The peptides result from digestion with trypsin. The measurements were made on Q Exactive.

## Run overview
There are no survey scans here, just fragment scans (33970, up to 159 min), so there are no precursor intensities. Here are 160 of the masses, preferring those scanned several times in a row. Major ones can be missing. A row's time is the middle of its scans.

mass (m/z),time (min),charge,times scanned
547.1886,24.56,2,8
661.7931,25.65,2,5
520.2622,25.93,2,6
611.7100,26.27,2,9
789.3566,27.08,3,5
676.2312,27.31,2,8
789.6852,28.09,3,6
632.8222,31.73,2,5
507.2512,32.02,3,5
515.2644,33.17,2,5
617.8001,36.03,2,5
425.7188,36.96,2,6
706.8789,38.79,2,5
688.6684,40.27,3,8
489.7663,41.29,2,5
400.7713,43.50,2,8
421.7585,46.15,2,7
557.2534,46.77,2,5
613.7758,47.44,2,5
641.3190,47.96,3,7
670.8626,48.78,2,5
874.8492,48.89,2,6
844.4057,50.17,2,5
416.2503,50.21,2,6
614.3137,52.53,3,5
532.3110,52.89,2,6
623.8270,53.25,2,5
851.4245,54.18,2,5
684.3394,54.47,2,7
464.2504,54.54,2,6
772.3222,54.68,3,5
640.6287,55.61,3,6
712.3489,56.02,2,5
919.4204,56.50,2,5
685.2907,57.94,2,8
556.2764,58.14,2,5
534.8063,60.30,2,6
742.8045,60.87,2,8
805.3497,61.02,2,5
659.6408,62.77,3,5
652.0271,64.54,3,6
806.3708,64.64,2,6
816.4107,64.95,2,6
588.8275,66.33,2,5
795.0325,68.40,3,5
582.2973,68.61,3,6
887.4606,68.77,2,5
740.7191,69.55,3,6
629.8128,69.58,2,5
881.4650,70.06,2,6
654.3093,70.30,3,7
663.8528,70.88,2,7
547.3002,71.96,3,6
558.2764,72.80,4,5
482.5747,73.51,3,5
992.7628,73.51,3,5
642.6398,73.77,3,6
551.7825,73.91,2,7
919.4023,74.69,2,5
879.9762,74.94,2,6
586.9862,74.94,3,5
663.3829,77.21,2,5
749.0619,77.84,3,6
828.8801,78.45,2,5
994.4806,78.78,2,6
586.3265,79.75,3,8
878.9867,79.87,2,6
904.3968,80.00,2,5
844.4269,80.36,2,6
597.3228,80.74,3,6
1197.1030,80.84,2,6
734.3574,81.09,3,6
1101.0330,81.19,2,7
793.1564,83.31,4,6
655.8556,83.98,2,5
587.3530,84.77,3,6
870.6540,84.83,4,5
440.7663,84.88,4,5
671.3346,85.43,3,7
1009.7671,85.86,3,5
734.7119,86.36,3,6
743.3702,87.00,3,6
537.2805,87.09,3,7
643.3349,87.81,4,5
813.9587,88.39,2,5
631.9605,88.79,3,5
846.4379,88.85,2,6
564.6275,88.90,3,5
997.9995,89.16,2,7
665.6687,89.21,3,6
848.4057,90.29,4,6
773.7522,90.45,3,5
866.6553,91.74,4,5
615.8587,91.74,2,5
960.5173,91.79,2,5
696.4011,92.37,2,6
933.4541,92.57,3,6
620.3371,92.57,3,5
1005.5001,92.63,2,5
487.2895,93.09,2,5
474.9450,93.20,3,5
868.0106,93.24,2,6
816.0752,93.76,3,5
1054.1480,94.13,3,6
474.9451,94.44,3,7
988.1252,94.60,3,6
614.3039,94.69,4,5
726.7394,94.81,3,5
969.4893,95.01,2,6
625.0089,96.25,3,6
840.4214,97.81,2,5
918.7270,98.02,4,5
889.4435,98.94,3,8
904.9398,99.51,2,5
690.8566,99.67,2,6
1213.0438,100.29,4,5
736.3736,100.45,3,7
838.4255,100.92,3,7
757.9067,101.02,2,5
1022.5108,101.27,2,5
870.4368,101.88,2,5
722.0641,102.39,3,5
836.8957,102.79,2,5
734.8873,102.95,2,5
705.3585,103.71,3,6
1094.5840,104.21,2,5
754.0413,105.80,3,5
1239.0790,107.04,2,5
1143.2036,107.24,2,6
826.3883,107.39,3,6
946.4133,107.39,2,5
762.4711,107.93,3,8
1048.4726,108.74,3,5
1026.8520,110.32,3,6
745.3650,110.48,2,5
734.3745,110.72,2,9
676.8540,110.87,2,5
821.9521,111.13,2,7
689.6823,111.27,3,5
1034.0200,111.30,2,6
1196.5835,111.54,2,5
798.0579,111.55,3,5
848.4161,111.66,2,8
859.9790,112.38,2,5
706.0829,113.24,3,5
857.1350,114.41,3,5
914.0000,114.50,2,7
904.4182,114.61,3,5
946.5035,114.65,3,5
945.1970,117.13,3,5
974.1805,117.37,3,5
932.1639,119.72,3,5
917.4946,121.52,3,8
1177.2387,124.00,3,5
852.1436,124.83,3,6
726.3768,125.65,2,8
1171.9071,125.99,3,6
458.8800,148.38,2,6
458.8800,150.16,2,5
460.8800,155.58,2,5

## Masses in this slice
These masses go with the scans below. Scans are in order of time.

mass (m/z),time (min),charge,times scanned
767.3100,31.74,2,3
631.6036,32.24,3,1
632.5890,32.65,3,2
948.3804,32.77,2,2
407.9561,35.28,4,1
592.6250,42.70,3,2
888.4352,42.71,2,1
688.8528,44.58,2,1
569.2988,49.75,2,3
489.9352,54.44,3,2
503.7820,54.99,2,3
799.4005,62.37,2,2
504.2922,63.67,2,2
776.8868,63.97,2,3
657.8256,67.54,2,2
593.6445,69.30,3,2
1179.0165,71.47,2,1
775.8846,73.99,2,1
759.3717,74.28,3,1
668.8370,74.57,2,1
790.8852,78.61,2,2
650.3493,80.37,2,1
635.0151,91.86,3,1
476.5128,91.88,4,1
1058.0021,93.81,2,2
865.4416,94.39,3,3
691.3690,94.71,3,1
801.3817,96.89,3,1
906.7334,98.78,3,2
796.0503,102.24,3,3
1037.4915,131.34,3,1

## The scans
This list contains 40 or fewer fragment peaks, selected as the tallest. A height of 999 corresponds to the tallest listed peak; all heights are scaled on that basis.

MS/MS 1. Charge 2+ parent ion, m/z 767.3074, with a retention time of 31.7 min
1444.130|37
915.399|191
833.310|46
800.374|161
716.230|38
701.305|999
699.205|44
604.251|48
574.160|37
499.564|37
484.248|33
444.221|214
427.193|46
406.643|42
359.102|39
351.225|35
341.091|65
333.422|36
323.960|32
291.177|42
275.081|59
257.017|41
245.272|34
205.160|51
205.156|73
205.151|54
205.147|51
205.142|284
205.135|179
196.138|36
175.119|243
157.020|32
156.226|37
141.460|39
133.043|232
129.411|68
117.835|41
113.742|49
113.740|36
Fragment ions: 133.043: immonium C(cam), 175.119: y1, 275.081: internal C[+57.0215]N, 359.102: b3-18, 427.193: y4-17, 444.221: y4, 604.251: y5, 701.305: y6, 716.230: b6-18, 800.374: y7, 833.310: b7, 915.399: y8
Best match: ESC[+57.0215]NQDVPC[+57.0215]PGDR
Conf.: confident

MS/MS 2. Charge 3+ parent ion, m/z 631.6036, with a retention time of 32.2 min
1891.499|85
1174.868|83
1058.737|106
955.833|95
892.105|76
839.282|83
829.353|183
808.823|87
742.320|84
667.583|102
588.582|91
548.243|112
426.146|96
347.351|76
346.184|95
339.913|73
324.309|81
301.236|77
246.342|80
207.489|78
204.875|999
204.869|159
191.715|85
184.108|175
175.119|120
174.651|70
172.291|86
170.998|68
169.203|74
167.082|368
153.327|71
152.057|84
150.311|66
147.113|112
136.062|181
Fragment ions: 175.119: y1, 346.184: y3, 548.243: y5, 742.320: y7, 829.353: y8
Best match: QMNSAFQQESGHSDNGR
Conf.: fairly confident

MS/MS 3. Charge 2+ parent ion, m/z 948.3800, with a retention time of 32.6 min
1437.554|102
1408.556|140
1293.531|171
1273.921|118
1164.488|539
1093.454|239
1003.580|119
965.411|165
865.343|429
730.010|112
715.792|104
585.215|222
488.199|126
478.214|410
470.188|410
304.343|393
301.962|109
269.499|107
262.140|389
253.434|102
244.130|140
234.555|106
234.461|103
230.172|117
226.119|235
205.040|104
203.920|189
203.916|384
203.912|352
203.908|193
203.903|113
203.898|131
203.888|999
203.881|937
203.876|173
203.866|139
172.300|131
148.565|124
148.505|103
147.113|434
Fragment ions: 147.113: y1, 244.130: y2-18, 262.140: y2, 470.188: b4-18, 478.214: y4, 488.199: b4, 585.215: b5-18, 865.343: y7, 1093.454: y9, 1164.488: y10, 1293.531: y11, 1408.556: y12
Best match: EDKDDEAEVEEESEDK
Conf.: confident

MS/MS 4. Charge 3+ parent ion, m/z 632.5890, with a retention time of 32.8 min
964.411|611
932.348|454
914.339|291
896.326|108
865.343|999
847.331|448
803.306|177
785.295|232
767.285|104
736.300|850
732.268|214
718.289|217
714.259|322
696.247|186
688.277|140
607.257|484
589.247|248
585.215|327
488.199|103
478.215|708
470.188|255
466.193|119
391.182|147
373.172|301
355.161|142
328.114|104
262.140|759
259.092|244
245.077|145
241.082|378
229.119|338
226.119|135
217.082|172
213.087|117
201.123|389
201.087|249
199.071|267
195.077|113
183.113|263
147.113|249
Same neutral mass as scan 3, at another charge and at about the same time. Recurring here: scan 3's b4, y1, y2, y4 and y7.
Fragment ions: 147.113: y1, 201.087: internal EA, 201.123: internal EV-28, 217.082: a2, 229.119: internal EV, 241.082: internal EE-18, 245.077: b2, 259.092: internal EE, 262.140: y2, 355.161: b3-18, 373.172: b3, 391.182: y3, 470.188: b4-18, 478.215: y4, 488.199: b4, 585.215: b5-18, 589.247: y5-18, 607.257: y5, 714.259: b6-18, 718.289: y6-18, 732.268: b6, 736.300: y6, 785.295: b7-18, 803.306: b7, 847.331: y7-18, 865.343: y7, 914.339: b8-18, 932.348: b8, 964.411: y8
Best match: EDKDDEAEVEEESEDK
Conf.: confident

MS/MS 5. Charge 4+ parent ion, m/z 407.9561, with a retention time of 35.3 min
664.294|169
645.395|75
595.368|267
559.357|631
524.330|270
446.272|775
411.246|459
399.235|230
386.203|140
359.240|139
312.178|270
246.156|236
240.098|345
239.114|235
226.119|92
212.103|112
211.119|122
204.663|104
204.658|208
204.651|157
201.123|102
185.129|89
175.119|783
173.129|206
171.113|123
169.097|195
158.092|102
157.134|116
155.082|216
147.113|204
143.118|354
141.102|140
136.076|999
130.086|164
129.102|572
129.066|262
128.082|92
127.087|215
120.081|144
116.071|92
Fragment ions: 136.076: immonium Y, 158.092: y1-17, 175.119: y1, 226.119: internal GPA, 312.178: y2, 386.203: b3, 411.246: y3, 524.330: y4, 595.368: y5, 664.294: b5
Best match: KQEYDESGPAIVHR
Conf.: confident

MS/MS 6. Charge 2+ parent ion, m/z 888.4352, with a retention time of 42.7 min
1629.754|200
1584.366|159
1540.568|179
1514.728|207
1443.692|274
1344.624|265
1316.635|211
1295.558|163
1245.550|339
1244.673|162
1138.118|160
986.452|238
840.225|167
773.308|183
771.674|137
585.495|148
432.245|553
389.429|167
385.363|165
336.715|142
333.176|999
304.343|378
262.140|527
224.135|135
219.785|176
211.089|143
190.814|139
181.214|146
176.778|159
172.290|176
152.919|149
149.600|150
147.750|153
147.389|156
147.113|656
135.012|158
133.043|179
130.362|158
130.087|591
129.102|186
Fragment ions: 129.102: y1-18, 130.087: y1-17, 133.043: immonium C(cam), 147.113: y1, 262.140: y2, 333.176: y3, 432.245: y4, 986.452: b8, 1245.550: b10, 1316.635: a11, 1344.624: b11, 1443.692: b12, 1514.728: b13, 1629.754: b14
Best match: RNEELQSEC[+57.0215]VVVADK
Conf.: fairly confident

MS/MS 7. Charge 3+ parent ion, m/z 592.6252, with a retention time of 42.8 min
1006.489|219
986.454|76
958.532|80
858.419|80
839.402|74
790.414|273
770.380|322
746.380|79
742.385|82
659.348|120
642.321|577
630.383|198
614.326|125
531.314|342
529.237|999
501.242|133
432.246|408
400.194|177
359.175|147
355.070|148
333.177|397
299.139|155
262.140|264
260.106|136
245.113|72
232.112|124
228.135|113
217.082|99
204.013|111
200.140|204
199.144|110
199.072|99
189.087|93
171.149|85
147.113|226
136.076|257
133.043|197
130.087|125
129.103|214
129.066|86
Same neutral mass as scan 6, at another charge and at about the same time. Recurring here: scan 6's b8, y1, y2, y3 and y4.
Fragment ions: 129.103: y1-18, 130.087: y1-17, 133.043: immonium C(cam), 147.113: y1, 171.149: internal VV-28, 189.087: internal SE-28, 199.072: internal SE-18, 199.144: internal VV, 217.082: internal SE, 232.112: internal C[+57.0215]V-28, 245.113: y2-17, 260.106: internal C[+57.0215]V, 262.140: y2, 333.177: y3, 359.175: internal C[+57.0215]VV, 400.194: b3, 432.246: y4, 501.242: a4, 529.237: b4, 531.314: y5, 614.326: a5, 630.383: y6, 642.321: b5, 742.385: a6, 770.380: b6, 790.414: y7, 839.402: b7-18, 986.454: b8, 1006.489: y9
Best match: RNEELQSEC[+57.0215]VVVADK
Conf.: confident

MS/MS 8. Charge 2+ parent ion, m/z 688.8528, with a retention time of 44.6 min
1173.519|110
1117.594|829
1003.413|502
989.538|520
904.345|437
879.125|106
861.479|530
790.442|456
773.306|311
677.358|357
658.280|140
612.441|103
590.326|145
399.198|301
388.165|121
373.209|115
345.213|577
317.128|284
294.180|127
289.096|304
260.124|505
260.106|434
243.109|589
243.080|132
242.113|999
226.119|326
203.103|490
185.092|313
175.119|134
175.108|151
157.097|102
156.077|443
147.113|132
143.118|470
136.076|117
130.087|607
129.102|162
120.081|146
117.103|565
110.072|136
Fragment ions: 175.119: y1, 260.106: b2, 289.096: internal C[+57.0215]GA, 317.128: b3, 388.165: b4, 590.326: y6, 677.358: y7, 790.442: y8, 861.479: y9, 989.538: y10, 1117.594: y12
Best match: VC[+57.0215]GAQAISGTGSLR
Conf.: confident

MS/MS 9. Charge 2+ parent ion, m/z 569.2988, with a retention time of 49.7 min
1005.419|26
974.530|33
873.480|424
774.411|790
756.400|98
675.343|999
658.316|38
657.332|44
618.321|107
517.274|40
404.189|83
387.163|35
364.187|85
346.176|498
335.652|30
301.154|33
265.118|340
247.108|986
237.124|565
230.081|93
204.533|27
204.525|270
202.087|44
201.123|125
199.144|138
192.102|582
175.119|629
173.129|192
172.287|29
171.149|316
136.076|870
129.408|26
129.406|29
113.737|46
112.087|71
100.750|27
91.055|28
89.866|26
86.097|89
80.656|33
Fragment ions: 86.097: immonium L/I, 112.087: immonium R-17, 136.076: immonium Y, 171.149: internal VV-28, 173.129: internal TV-28, 175.119: y1, 199.144: internal VV, 201.123: internal TV, 237.124: a2, 247.108: b2-18, 265.118: b2, 301.154: y5-17^2+, 346.176: b3-18, 364.187: b3, 387.163: y3-17, 404.189: y3, 517.274: y4, 618.321: y5, 657.332: y6-18, 658.316: y6-17, 675.343: y6, 756.400: y7-18, 774.411: y7, 873.480: y8, 974.530: y9
Best match: YTVVGTLNDR
Conf.: confident

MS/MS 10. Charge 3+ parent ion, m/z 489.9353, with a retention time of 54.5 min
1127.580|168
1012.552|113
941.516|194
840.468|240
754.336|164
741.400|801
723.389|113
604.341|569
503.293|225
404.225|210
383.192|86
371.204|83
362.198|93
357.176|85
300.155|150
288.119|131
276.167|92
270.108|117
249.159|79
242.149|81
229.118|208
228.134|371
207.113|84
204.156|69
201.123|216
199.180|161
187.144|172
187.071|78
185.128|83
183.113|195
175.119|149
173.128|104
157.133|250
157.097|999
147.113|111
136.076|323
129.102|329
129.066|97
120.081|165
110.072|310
Fragment ions: 110.072: immonium H, 129.066: internal GA, 129.102: a2, 157.097: b2, 157.133: internal AL-28, 173.128: internal TV-28, 175.119: y1, 183.113: internal TV-18, 185.128: internal AL, 187.071: internal DA, 201.123: internal TV, 228.134: b3, 229.118: internal LD, 242.149: internal GAL, 270.108: internal DAT-18, 288.119: internal DAT, 300.155: internal ALD, 357.176: internal GALD, 362.198: y7-18^2+, 371.204: y7^2+, 404.225: y4, 503.293: y5, 604.341: y6, 723.389: y7-18, 741.400: y7, 840.468: y8, 941.516: y9, 1012.552: y10, 1127.580: y11
Best match: VGALDATVHTVTAGR
Conf.: confident

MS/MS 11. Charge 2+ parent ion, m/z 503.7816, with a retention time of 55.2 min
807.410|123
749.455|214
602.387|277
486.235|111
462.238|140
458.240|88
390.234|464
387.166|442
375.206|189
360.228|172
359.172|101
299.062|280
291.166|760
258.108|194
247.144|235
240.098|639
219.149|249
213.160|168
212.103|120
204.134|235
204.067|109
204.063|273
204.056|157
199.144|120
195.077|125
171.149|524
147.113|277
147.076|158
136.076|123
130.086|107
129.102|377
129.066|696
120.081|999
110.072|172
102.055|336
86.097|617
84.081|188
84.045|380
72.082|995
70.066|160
Fragment ions: 72.082: immonium V, 84.045: immonium E-18, 84.081: immonium K-17, 86.097: immonium L/I, 102.055: a1, 120.081: immonium F, 129.102: y1-18, 130.086: y1-17, 147.113: y1, 204.134: y2, 213.160: internal VL, 219.149: internal FV-28, 240.098: b2-18, 247.144: internal FV, 258.108: b2, 291.166: y3, 360.228: internal FVL, 387.166: b3-18, 390.234: y4, 486.235: b4-18, 602.387: y6, 749.455: y7
Best match: EQFVLVSGK
Conf.: confident

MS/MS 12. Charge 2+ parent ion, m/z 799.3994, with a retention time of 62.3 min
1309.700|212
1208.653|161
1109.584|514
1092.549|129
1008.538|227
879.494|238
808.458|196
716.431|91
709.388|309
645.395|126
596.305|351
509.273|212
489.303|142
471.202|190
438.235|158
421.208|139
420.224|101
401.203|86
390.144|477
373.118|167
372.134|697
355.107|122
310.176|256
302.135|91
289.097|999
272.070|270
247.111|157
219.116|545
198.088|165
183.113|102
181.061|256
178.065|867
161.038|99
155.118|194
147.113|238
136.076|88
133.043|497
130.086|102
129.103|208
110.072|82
Fragment ions: 129.103: y1-18, 130.086: y1-17, 133.043: a1, 136.076: immonium Y, 147.113: y1, 272.070: b2-17, 289.097: b2, 302.135: internal TEA, 310.176: y2, 372.134: b3-18, 373.118: b3-17, 390.144: b3, 401.203: internal VTEA, 420.224: y3-18, 421.208: y3-17, 438.235: y3, 471.202: b4-18, 509.273: y4, 596.305: y5, 709.388: y6, 808.458: y7, 879.494: y8, 1008.538: y9, 1092.549: y10-17, 1109.584: y10, 1208.653: y11, 1309.700: y12
Best match: C[+57.0215]QTVTEAVLSAQYK
Conf.: confident

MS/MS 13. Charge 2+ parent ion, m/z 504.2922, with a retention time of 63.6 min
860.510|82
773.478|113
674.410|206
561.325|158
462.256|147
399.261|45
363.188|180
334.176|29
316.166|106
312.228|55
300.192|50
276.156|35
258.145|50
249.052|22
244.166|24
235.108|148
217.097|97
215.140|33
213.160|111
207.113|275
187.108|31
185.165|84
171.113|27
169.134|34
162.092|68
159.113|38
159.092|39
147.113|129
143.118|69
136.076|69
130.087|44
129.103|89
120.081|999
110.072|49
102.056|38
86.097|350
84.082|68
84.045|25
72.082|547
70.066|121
Fragment ions: 72.082: immonium V, 84.045: immonium E-18, 84.082: immonium K-17, 86.097: immonium L/I, 102.056: immonium E, 120.081: immonium F, 129.103: y1-18, 130.087: y1-17, 147.113: y1, 159.113: internal SV-28, 185.165: internal VL-28, 187.108: internal SV, 207.113: a2, 213.160: internal VL, 217.097: b2-18, 235.108: b2, 258.145: y2-18, 276.156: y2, 300.192: internal SVL, 312.228: internal VLV, 316.166: b3-18, 334.176: b3, 363.188: y3, 399.261: internal SVLV, 462.256: y4, 561.325: y5, 674.410: y6, 773.478: y7, 860.510: y8
Best match: FSVLVVSEK
Conf.: confident

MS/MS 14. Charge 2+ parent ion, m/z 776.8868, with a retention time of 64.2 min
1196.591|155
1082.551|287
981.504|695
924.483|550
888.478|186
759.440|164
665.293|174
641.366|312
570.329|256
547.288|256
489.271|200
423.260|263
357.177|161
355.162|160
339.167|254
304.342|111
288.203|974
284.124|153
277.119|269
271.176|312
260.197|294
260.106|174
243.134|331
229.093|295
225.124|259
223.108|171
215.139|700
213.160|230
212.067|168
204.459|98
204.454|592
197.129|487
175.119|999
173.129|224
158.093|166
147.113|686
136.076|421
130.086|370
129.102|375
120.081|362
Fragment ions: 120.081: immonium F, 129.102: y1-18, 130.086: y1-17, 136.076: immonium Y, 147.113: y1, 215.139: a2, 225.124: b2-18, 229.093: internal NN, 243.134: b2, 260.197: y2, 284.124: internal PGE, 339.167: b3-18, 355.162: internal PGEA, 357.177: b3, 423.260: y3, 570.329: y4, 641.366: y5, 665.293: internal PGEAFY, 924.483: y8, 981.504: y9, 1082.551: y10, 1196.591: y11
Best match: ELNNTGPGEAFYIK
Conf.: confident

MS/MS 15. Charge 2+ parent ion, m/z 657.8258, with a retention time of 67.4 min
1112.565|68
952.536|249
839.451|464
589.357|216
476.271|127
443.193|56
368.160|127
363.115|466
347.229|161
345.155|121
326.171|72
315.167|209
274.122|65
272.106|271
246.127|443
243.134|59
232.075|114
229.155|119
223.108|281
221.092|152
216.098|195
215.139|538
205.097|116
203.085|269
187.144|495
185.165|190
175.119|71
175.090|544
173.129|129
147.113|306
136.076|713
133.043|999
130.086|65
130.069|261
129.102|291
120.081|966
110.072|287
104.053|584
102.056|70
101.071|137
Fragment ions: 102.056: immonium E, 104.053: immonium M, 129.102: y1-18, 130.086: y1-17, 133.043: immonium C(cam), 136.076: immonium Y, 147.113: y1, 175.090: a2, 203.085: b2, 229.155: y2-17, 347.229: y3, 363.115: b3, 476.271: y4, 589.357: y5, 839.451: y7, 952.536: y8, 1112.565: y9
Best match: MAC[+57.0215]ISYLETVK
Conf.: confident

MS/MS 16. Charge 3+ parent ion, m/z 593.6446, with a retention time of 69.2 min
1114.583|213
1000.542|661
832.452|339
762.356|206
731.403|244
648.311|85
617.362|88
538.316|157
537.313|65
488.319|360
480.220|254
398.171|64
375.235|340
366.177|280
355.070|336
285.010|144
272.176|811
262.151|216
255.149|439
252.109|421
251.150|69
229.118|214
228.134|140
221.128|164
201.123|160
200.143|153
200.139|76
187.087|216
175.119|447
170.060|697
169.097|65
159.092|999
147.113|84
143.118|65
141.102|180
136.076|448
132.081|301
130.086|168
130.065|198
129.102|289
Fragment ions: 141.102: internal PA-28, 159.092: immonium W, 169.097: internal PA, 175.119: y1, 201.123: internal IS, 229.118: internal ID, 251.150: internal IH, 252.109: internal HN, 262.151: y2, 272.176: a2, 366.177: internal DIH, 375.235: y3, 480.220: internal DIHN, 617.362: y5, 731.403: y6, 762.356: b6-17, 832.452: y7, 1000.542: y9, 1114.583: y10
Best match: WIDIHNPATNE[+14.0157]VISR
Conf.: tentative

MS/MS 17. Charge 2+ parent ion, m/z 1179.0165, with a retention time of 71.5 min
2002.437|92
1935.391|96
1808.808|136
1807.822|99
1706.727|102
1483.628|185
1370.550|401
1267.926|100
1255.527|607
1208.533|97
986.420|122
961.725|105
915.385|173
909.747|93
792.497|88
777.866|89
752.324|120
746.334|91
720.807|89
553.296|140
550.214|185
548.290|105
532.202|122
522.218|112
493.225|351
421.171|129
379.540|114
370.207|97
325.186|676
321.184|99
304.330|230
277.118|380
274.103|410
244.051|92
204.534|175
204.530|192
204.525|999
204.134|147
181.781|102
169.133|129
Fragment ions: 204.134: y2, 274.103: b3, 325.186: internal PVQ, 421.171: b4, 493.225: y5, 522.218: a5, 532.202: b5-18, 550.214: b5, 553.296: internal PVQLD, 746.334: b7, 752.324: y7, 915.385: y8, 986.420: y9, 1255.527: y12, 1370.550: y13, 1483.628: y14, 1807.822: y17
Best match: SGEFEPVQLDGPDAYC[+57.0215]VDSSGK
Conf.: confident

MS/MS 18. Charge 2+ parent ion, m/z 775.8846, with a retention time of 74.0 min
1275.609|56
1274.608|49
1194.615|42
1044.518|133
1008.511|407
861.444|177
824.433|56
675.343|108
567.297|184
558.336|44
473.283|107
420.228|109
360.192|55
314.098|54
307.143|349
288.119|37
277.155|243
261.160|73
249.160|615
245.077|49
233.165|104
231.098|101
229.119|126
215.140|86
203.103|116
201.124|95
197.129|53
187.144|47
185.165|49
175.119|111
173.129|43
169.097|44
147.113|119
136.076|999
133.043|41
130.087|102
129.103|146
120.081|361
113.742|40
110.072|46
Fragment ions: 120.081: immonium F, 129.103: y1-18, 130.087: y1-17, 133.043: immonium C(cam), 136.076: immonium Y, 147.113: y1, 187.144: internal LT-28, 197.129: internal LT-18, 203.103: internal TE-28, 215.140: internal LT, 231.098: internal TE, 233.165: internal FI-28, 249.160: a2, 261.160: internal FI, 277.155: b2, 288.119: internal TEG, 307.143: y2, 360.192: b3-18, 420.228: y3, 567.297: y4, 824.433: y7, 1044.518: y9, 1274.608: y11, 1275.609: y11 13C
Best match: YLTEGYSAVFIC[+57.0215]K
Conf.: confident

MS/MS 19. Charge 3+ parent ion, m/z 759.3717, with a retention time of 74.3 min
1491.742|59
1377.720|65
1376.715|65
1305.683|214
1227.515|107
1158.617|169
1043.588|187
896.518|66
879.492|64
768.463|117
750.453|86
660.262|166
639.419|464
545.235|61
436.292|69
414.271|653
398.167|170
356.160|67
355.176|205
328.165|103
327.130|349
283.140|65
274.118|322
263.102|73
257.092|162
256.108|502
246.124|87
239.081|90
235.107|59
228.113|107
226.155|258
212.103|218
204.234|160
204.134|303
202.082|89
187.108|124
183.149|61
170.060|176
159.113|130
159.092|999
Fragment ions: 159.092: immonium W, 159.113: y3^2+, 187.108: y2-17, 202.082: internal SN, 204.134: y2, 212.103: internal NP, 226.155: internal PK, 235.107: internal FD-28, 246.124: a2, 256.108: b2-18, 263.102: internal FD, 274.118: b2, 327.130: internal PND, 355.176: b3-18, 398.167: internal PNDA, 414.271: y4, 436.292: internal PKPI, 545.235: internal PNDAF, 639.419: y6, 660.262: internal PNDAFD, 750.453: y7-18, 768.463: y7, 879.492: y8-17, 896.518: y8, 1043.588: y9, 1158.617: y10, 1305.683: y11, 1376.715: y12, 1377.720: y12 13C, 1491.742: y13
Best match: WSVSNPNDAFDFQEPKPIGK
Conf.: confident

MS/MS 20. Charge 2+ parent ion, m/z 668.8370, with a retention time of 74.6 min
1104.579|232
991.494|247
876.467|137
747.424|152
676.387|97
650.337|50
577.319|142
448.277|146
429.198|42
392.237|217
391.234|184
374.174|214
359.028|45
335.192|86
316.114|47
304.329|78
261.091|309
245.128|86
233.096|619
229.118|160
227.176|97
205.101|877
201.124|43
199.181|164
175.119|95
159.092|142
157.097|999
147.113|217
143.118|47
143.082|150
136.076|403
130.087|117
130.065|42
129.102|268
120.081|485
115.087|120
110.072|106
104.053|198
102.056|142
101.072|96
Fragment ions: 102.056: immonium E, 104.053: immonium M, 129.102: y1-18, 130.087: y1-17, 147.113: y1, 201.124: internal LD-28, 205.101: a2, 229.118: internal LD, 233.096: b2, 316.114: internal DEA, 335.192: y3, 429.198: internal LDEA, 448.277: y4, 577.319: y5, 676.387: y6, 747.424: y7, 876.467: y8, 991.494: y9, 1104.579: y10
Best match: TMLDEAVELTSK
Conf.: confident

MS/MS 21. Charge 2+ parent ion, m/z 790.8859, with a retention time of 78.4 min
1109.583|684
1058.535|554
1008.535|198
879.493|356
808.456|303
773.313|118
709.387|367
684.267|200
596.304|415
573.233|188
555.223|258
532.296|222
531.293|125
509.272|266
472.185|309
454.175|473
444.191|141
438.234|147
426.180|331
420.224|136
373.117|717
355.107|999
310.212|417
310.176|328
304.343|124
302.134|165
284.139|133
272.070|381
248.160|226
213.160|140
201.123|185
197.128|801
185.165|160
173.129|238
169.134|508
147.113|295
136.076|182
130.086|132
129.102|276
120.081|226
Against scan 12, the neutral mass is about 17.03 Da lighter. The peaks in common include scan 12's y3, y4, y5, y6, y7, y8, y9 and y10. Moved by the same mass: scan 12's b2 to 272.070, b3 to 373.117.
Fragment ions: 129.102: y1-18, 130.086: y1-17, 136.076: immonium Y, 147.113: y1, 173.129: internal TV-28, 185.165: internal VL-28, 201.123: internal TV, 213.160: internal VL, 272.070: b2, 302.134: internal TEA, 310.176: y2, 355.107: b3-18, 373.117: b3, 420.224: y3-18, 438.234: y3, 444.191: a4, 454.175: b4-18, 472.185: b4, 509.272: y4, 555.223: b5-18, 573.233: b5, 596.304: y5, 684.267: b6-18, 709.387: y6, 773.313: b7, 808.456: y7, 879.493: y8, 1008.535: y9, 1109.583: y10
Best match: C[+57.0215]Q[-17.0265]TVTEAVLSAQYK
Conf.: leaning

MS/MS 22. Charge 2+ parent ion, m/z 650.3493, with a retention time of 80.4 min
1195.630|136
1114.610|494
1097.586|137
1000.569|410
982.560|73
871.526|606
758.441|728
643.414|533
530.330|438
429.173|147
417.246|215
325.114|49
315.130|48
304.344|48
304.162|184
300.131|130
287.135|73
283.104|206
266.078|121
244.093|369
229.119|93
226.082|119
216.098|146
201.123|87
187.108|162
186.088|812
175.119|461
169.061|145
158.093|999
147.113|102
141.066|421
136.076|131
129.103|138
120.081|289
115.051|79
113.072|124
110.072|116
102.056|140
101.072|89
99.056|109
Fragment ions: 102.056: immonium E, 158.093: a2, 169.061: b2-17, 175.119: y1, 186.088: b2, 201.123: internal LD-28, 216.098: internal NE-28, 226.082: internal NE-18, 229.119: internal LD, 244.093: internal NE, 283.104: b3-17, 287.135: y2-17, 300.131: b3, 304.162: y2, 315.130: internal ANE, 417.246: y3, 429.173: b4, 530.330: y4, 643.414: y5, 758.441: y6, 871.526: y7, 982.560: y8-18, 1000.569: y8, 1097.586: y9-17, 1114.610: y9
Best match: NANELDILLER
Conf.: confident

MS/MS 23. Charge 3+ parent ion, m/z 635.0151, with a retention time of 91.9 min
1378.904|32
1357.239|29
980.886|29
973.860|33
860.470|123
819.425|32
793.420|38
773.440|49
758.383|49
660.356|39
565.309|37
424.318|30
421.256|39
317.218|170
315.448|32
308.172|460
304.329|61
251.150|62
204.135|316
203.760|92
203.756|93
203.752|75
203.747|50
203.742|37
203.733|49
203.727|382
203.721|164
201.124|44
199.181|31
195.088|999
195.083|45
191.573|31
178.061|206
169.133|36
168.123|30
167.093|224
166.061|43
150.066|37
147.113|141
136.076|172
Fragment ions: 147.113: y1, 167.093: a2, 195.088: b2, 201.124: internal SL, 204.135: y2, 251.150: internal HL, 308.172: b3, 317.218: y3, 421.256: b4, 565.309: b6, 660.356: y6, 773.440: y7, 793.420: b8, 860.470: y8
Best match: GHLLGSLDLHSLVEDLGK
Conf.: confident

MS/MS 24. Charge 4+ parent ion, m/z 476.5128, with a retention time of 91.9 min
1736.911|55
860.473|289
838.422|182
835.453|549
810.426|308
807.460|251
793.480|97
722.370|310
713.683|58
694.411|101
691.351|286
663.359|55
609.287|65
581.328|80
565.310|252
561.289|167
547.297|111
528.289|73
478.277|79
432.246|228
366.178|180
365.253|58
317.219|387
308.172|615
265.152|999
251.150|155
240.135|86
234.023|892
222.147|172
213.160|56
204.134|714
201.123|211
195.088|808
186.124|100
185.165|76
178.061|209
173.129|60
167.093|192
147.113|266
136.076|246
Same neutral mass as scan 23, in a different charge state and at about the same time. Shared peaks include scan 23's b2, b3, b6, y1, y2, y3 and y8.
Fragment ions: 147.113: y1, 167.093: a2, 173.129: internal SL-28, 185.165: internal LV-28, 186.124: y2-18, 195.088: b2, 201.123: internal SL, 204.134: y2, 213.160: internal LV, 251.150: internal HL, 308.172: b3, 317.219: y3, 366.178: internal DLH, 432.246: y4, 478.277: b5, 547.297: b6-18, 561.289: y5, 565.310: b6, 860.473: y8
Best match: GHLLGSLDLHSLVEDLGK
Conf.: confident

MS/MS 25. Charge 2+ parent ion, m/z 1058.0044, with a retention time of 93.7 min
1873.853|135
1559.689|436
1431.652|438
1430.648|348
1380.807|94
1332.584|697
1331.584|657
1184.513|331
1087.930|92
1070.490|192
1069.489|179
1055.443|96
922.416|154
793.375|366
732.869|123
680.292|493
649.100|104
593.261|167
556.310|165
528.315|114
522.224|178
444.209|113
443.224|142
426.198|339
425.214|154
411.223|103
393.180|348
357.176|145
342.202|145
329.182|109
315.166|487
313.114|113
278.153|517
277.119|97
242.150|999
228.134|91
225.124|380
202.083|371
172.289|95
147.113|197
Fragment ions: 147.113: y1, 202.083: internal SN, 225.124: b2-17, 228.134: internal NL, 242.150: b2, 277.119: internal FE, 278.153: y2, 315.166: internal SNL, 329.182: b3, 342.202: internal LEV, 357.176: internal NLE, 393.180: y3, 425.214: b4-18, 426.198: b4-17, 443.224: b4, 444.209: internal SNLE, 522.224: y4, 528.315: a5, 556.310: b5, 593.261: y5, 680.292: y6, 793.375: y7, 922.416: y8, 1069.489: y9, 1070.490: y9 13C, 1184.513: y10, 1331.584: y11, 1332.584: y11 13C, 1430.648: y12, 1431.652: y12 13C, 1559.689: y13, 1873.853: y16
Best match: IQSNLEVFDFELSAEDMK
Conf.: confident

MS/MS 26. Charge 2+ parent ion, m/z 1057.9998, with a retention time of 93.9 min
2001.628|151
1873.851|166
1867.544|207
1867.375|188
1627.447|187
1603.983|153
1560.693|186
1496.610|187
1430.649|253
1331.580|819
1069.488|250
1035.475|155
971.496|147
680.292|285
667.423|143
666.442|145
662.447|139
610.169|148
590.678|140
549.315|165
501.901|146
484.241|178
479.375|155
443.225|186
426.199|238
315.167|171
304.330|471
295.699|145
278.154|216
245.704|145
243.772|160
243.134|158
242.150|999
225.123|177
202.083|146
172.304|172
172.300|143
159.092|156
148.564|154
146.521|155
The same precursor as scan 25 and at about the same time. The peaks in common include that scan's b2, b4, y2, y6, y9, y11, y12 and y16.
Fragment ions: 202.083: internal SN, 225.123: b2-17, 242.150: b2, 243.134: internal LE, 278.154: y2, 315.167: internal SNL, 426.199: b4-17, 443.225: b4, 680.292: y6, 1069.488: y9, 1331.580: y11, 1430.649: y12, 1873.851: y16
Best match: IQSNLEVFDFELSAEDMK
Conf.: fairly confident

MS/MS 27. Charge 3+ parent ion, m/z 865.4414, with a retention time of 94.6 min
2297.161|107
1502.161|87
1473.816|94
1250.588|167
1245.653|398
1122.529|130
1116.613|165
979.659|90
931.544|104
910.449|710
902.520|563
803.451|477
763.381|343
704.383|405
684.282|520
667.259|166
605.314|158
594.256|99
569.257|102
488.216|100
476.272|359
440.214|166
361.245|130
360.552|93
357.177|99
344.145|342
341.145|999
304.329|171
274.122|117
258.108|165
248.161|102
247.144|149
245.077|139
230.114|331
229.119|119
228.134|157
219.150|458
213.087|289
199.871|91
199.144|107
Fragment ions: 199.144: internal VV, 213.087: internal PD, 219.150: internal FV-28, 228.134: internal VQ, 229.119: internal VE, 230.114: internal QE-28, 245.077: internal ED, 247.144: internal FV, 248.161: y2, 258.108: internal QE, 341.145: internal PDQ, 344.145: internal VED, 357.177: internal VQE, 361.245: y3, 440.214: internal PDQV, 476.272: y4, 488.216: internal VQEM, 569.257: internal PDQVE, 605.314: y5, 684.282: internal PDQVED, 704.383: y6, 763.381: b6, 803.451: y7, 902.520: y8, 910.449: b7, 1116.613: y10, 1122.529: b9, 1245.653: y11, 1250.588: b10
Best match: KFVQEMFPDQVEDVVVVEDLTK
Conf.: confident

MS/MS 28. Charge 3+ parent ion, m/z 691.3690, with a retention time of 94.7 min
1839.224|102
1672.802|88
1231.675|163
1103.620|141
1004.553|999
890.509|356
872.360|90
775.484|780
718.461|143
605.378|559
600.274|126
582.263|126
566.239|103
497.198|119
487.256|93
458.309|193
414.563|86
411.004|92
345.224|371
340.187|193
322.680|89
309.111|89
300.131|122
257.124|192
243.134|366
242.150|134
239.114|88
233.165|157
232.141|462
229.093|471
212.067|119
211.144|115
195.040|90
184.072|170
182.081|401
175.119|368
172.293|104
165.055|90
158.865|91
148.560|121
Fragment ions: 175.119: y1, 212.067: b2-17, 229.093: b2, 232.141: y2, 242.150: internal LQ, 257.124: internal QQ, 300.131: b3, 345.224: y3, 458.309: y4, 582.263: b6-18, 600.274: b6, 605.378: y5, 718.461: y6, 775.484: y7, 890.509: y8, 1004.553: y9, 1103.620: y10, 1231.675: y11
Best match: NNAQTALQQVNDGLFLLGR
Conf.: confident

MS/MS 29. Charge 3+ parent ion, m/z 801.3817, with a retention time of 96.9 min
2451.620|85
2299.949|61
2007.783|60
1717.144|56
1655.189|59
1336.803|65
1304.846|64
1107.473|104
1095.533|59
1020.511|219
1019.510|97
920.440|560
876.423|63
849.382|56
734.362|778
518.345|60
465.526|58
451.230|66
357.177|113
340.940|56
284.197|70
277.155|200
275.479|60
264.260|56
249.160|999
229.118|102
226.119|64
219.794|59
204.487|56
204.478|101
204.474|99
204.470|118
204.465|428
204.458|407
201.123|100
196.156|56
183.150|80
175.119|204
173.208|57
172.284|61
Fragment ions: 175.119: y1, 226.119: y3^2+, 249.160: a2, 277.155: b2, 451.230: y3, 734.362: y5, 920.440: y6, 1019.510: y7, 1107.473: b11
Best match: YIGGDKPGM[+15.9949]GDYLVWPWFER
Conf.: fairly confident

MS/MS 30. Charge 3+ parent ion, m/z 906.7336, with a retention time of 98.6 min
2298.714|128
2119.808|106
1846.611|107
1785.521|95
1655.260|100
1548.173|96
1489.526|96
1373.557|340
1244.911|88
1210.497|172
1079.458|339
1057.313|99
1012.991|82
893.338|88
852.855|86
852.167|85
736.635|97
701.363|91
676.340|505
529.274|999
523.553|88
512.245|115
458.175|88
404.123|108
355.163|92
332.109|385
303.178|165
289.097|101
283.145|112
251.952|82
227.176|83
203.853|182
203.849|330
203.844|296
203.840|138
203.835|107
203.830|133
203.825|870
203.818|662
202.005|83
Fragment ions: 303.178: y2, 332.109: b3, 355.163: internal PEQ, 404.123: internal C[+57.0215]QD, 512.245: y4-17, 529.274: y4, 676.340: y5, 1079.458: y8, 1210.497: y9, 1373.557: y10
Best match: TDDMVDSQVILQYMC[+57.0215]QDFPEQR
Conf.: fairly confident

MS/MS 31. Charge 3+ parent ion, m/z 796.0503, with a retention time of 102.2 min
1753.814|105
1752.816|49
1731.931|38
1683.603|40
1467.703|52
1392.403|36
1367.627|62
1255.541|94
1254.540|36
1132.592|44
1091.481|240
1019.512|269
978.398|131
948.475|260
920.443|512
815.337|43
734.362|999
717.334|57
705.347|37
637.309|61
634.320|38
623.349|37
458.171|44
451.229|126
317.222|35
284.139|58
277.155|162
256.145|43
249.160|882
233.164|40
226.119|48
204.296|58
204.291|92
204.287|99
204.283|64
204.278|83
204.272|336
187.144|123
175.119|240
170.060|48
Relative to scan 29, the neutral mass is about 15.99 Da lighter. The peaks in common include scan 29's b2, y1, y3, y3^2+, y5, y6 and y7. Moved by the same mass: scan 29's b11 to 1091.481.
Fragment ions: 175.119: y1, 226.119: y3^2+, 249.160: a2, 256.145: internal WP-28, 277.155: b2, 284.139: internal WP, 451.229: y3, 458.171: internal PGMGD, 634.320: b6, 637.309: y4, 717.334: y5-17, 734.362: y5, 920.443: y6, 1019.512: y7, 1091.481: b11, 1132.592: y8, 1254.540: b12, 1367.627: b13, 1467.703: y11, 1752.816: y14
Best match: YIGGDKPGMGDYLVWPWFER
Conf.: confident

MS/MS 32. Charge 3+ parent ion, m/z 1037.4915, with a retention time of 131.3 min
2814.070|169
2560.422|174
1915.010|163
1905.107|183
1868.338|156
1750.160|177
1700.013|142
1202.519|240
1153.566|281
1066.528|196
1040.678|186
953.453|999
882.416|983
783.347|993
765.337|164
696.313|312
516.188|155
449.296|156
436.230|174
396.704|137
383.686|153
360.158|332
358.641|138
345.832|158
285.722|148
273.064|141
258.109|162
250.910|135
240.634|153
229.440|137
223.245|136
Fragment ions: 258.109: internal EQ, 360.158: b3, 436.230: y3, 696.313: y5, 765.337: y6-18, 783.347: y6, 882.416: y7, 953.453: y8, 1066.528: y9, 1153.566: y10, 1202.519: b10
Best match: MDLIDLEDEQIDAEVLDSLAVSMENFR
Conf.: fairly confident

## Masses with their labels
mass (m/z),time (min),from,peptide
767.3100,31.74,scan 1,ESC[+57.0215]NQDVPC[+57.0215]PGDR
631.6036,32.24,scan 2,QMNSAFQQESGHSDNGR
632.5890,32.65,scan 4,EDKDDEAEVEEESEDK
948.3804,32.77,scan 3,EDKDDEAEVEEESEDK
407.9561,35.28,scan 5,KQEYDESGPAIVHR
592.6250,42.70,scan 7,RNEELQSEC[+57.0215]VVVADK
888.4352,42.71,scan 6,RNEELQSEC[+57.0215]VVVADK
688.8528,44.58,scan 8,VC[+57.0215]GAQAISGTGSLR
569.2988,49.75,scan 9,YTVVGTLNDR
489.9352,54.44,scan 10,VGALDATVHTVTAGR
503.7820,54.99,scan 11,EQFVLVSGK
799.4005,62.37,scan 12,C[+57.0215]QTVTEAVLSAQYK
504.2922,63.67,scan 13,FSVLVVSEK
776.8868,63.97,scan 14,ELNNTGPGEAFYIK
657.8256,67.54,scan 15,MAC[+57.0215]ISYLETVK
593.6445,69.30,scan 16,WIDIHNPATNE[+14.0157]VISR (only a guess)
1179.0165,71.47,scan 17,SGEFEPVQLDGPDAYC[+57.0215]VDSSGK
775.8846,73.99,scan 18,YLTEGYSAVFIC[+57.0215]K
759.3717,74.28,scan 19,WSVSNPNDAFDFQEPKPIGK
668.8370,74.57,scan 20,TMLDEAVELTSK
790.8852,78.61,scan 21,C[+57.0215]Q[-17.0265]TVTEAVLSAQYK (uncertain)
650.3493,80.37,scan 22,NANELDILLER
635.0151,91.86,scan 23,GHLLGSLDLHSLVEDLGK
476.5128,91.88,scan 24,GHLLGSLDLHSLVEDLGK
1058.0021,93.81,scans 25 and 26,IQSNLEVFDFELSAEDMK
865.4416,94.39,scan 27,KFVQEMFPDQVEDVVVVEDLTK
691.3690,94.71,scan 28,NNAQTALQQVNDGLFLLGR
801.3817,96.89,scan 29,YIGGDKPGM[+15.9949]GDYLVWPWFER
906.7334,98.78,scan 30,TDDMVDSQVILQYMC[+57.0215]QDFPEQR
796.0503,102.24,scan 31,YIGGDKPGMGDYLVWPWFER
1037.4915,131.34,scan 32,MDLIDLEDEQIDAEVLDSLAVSMENFR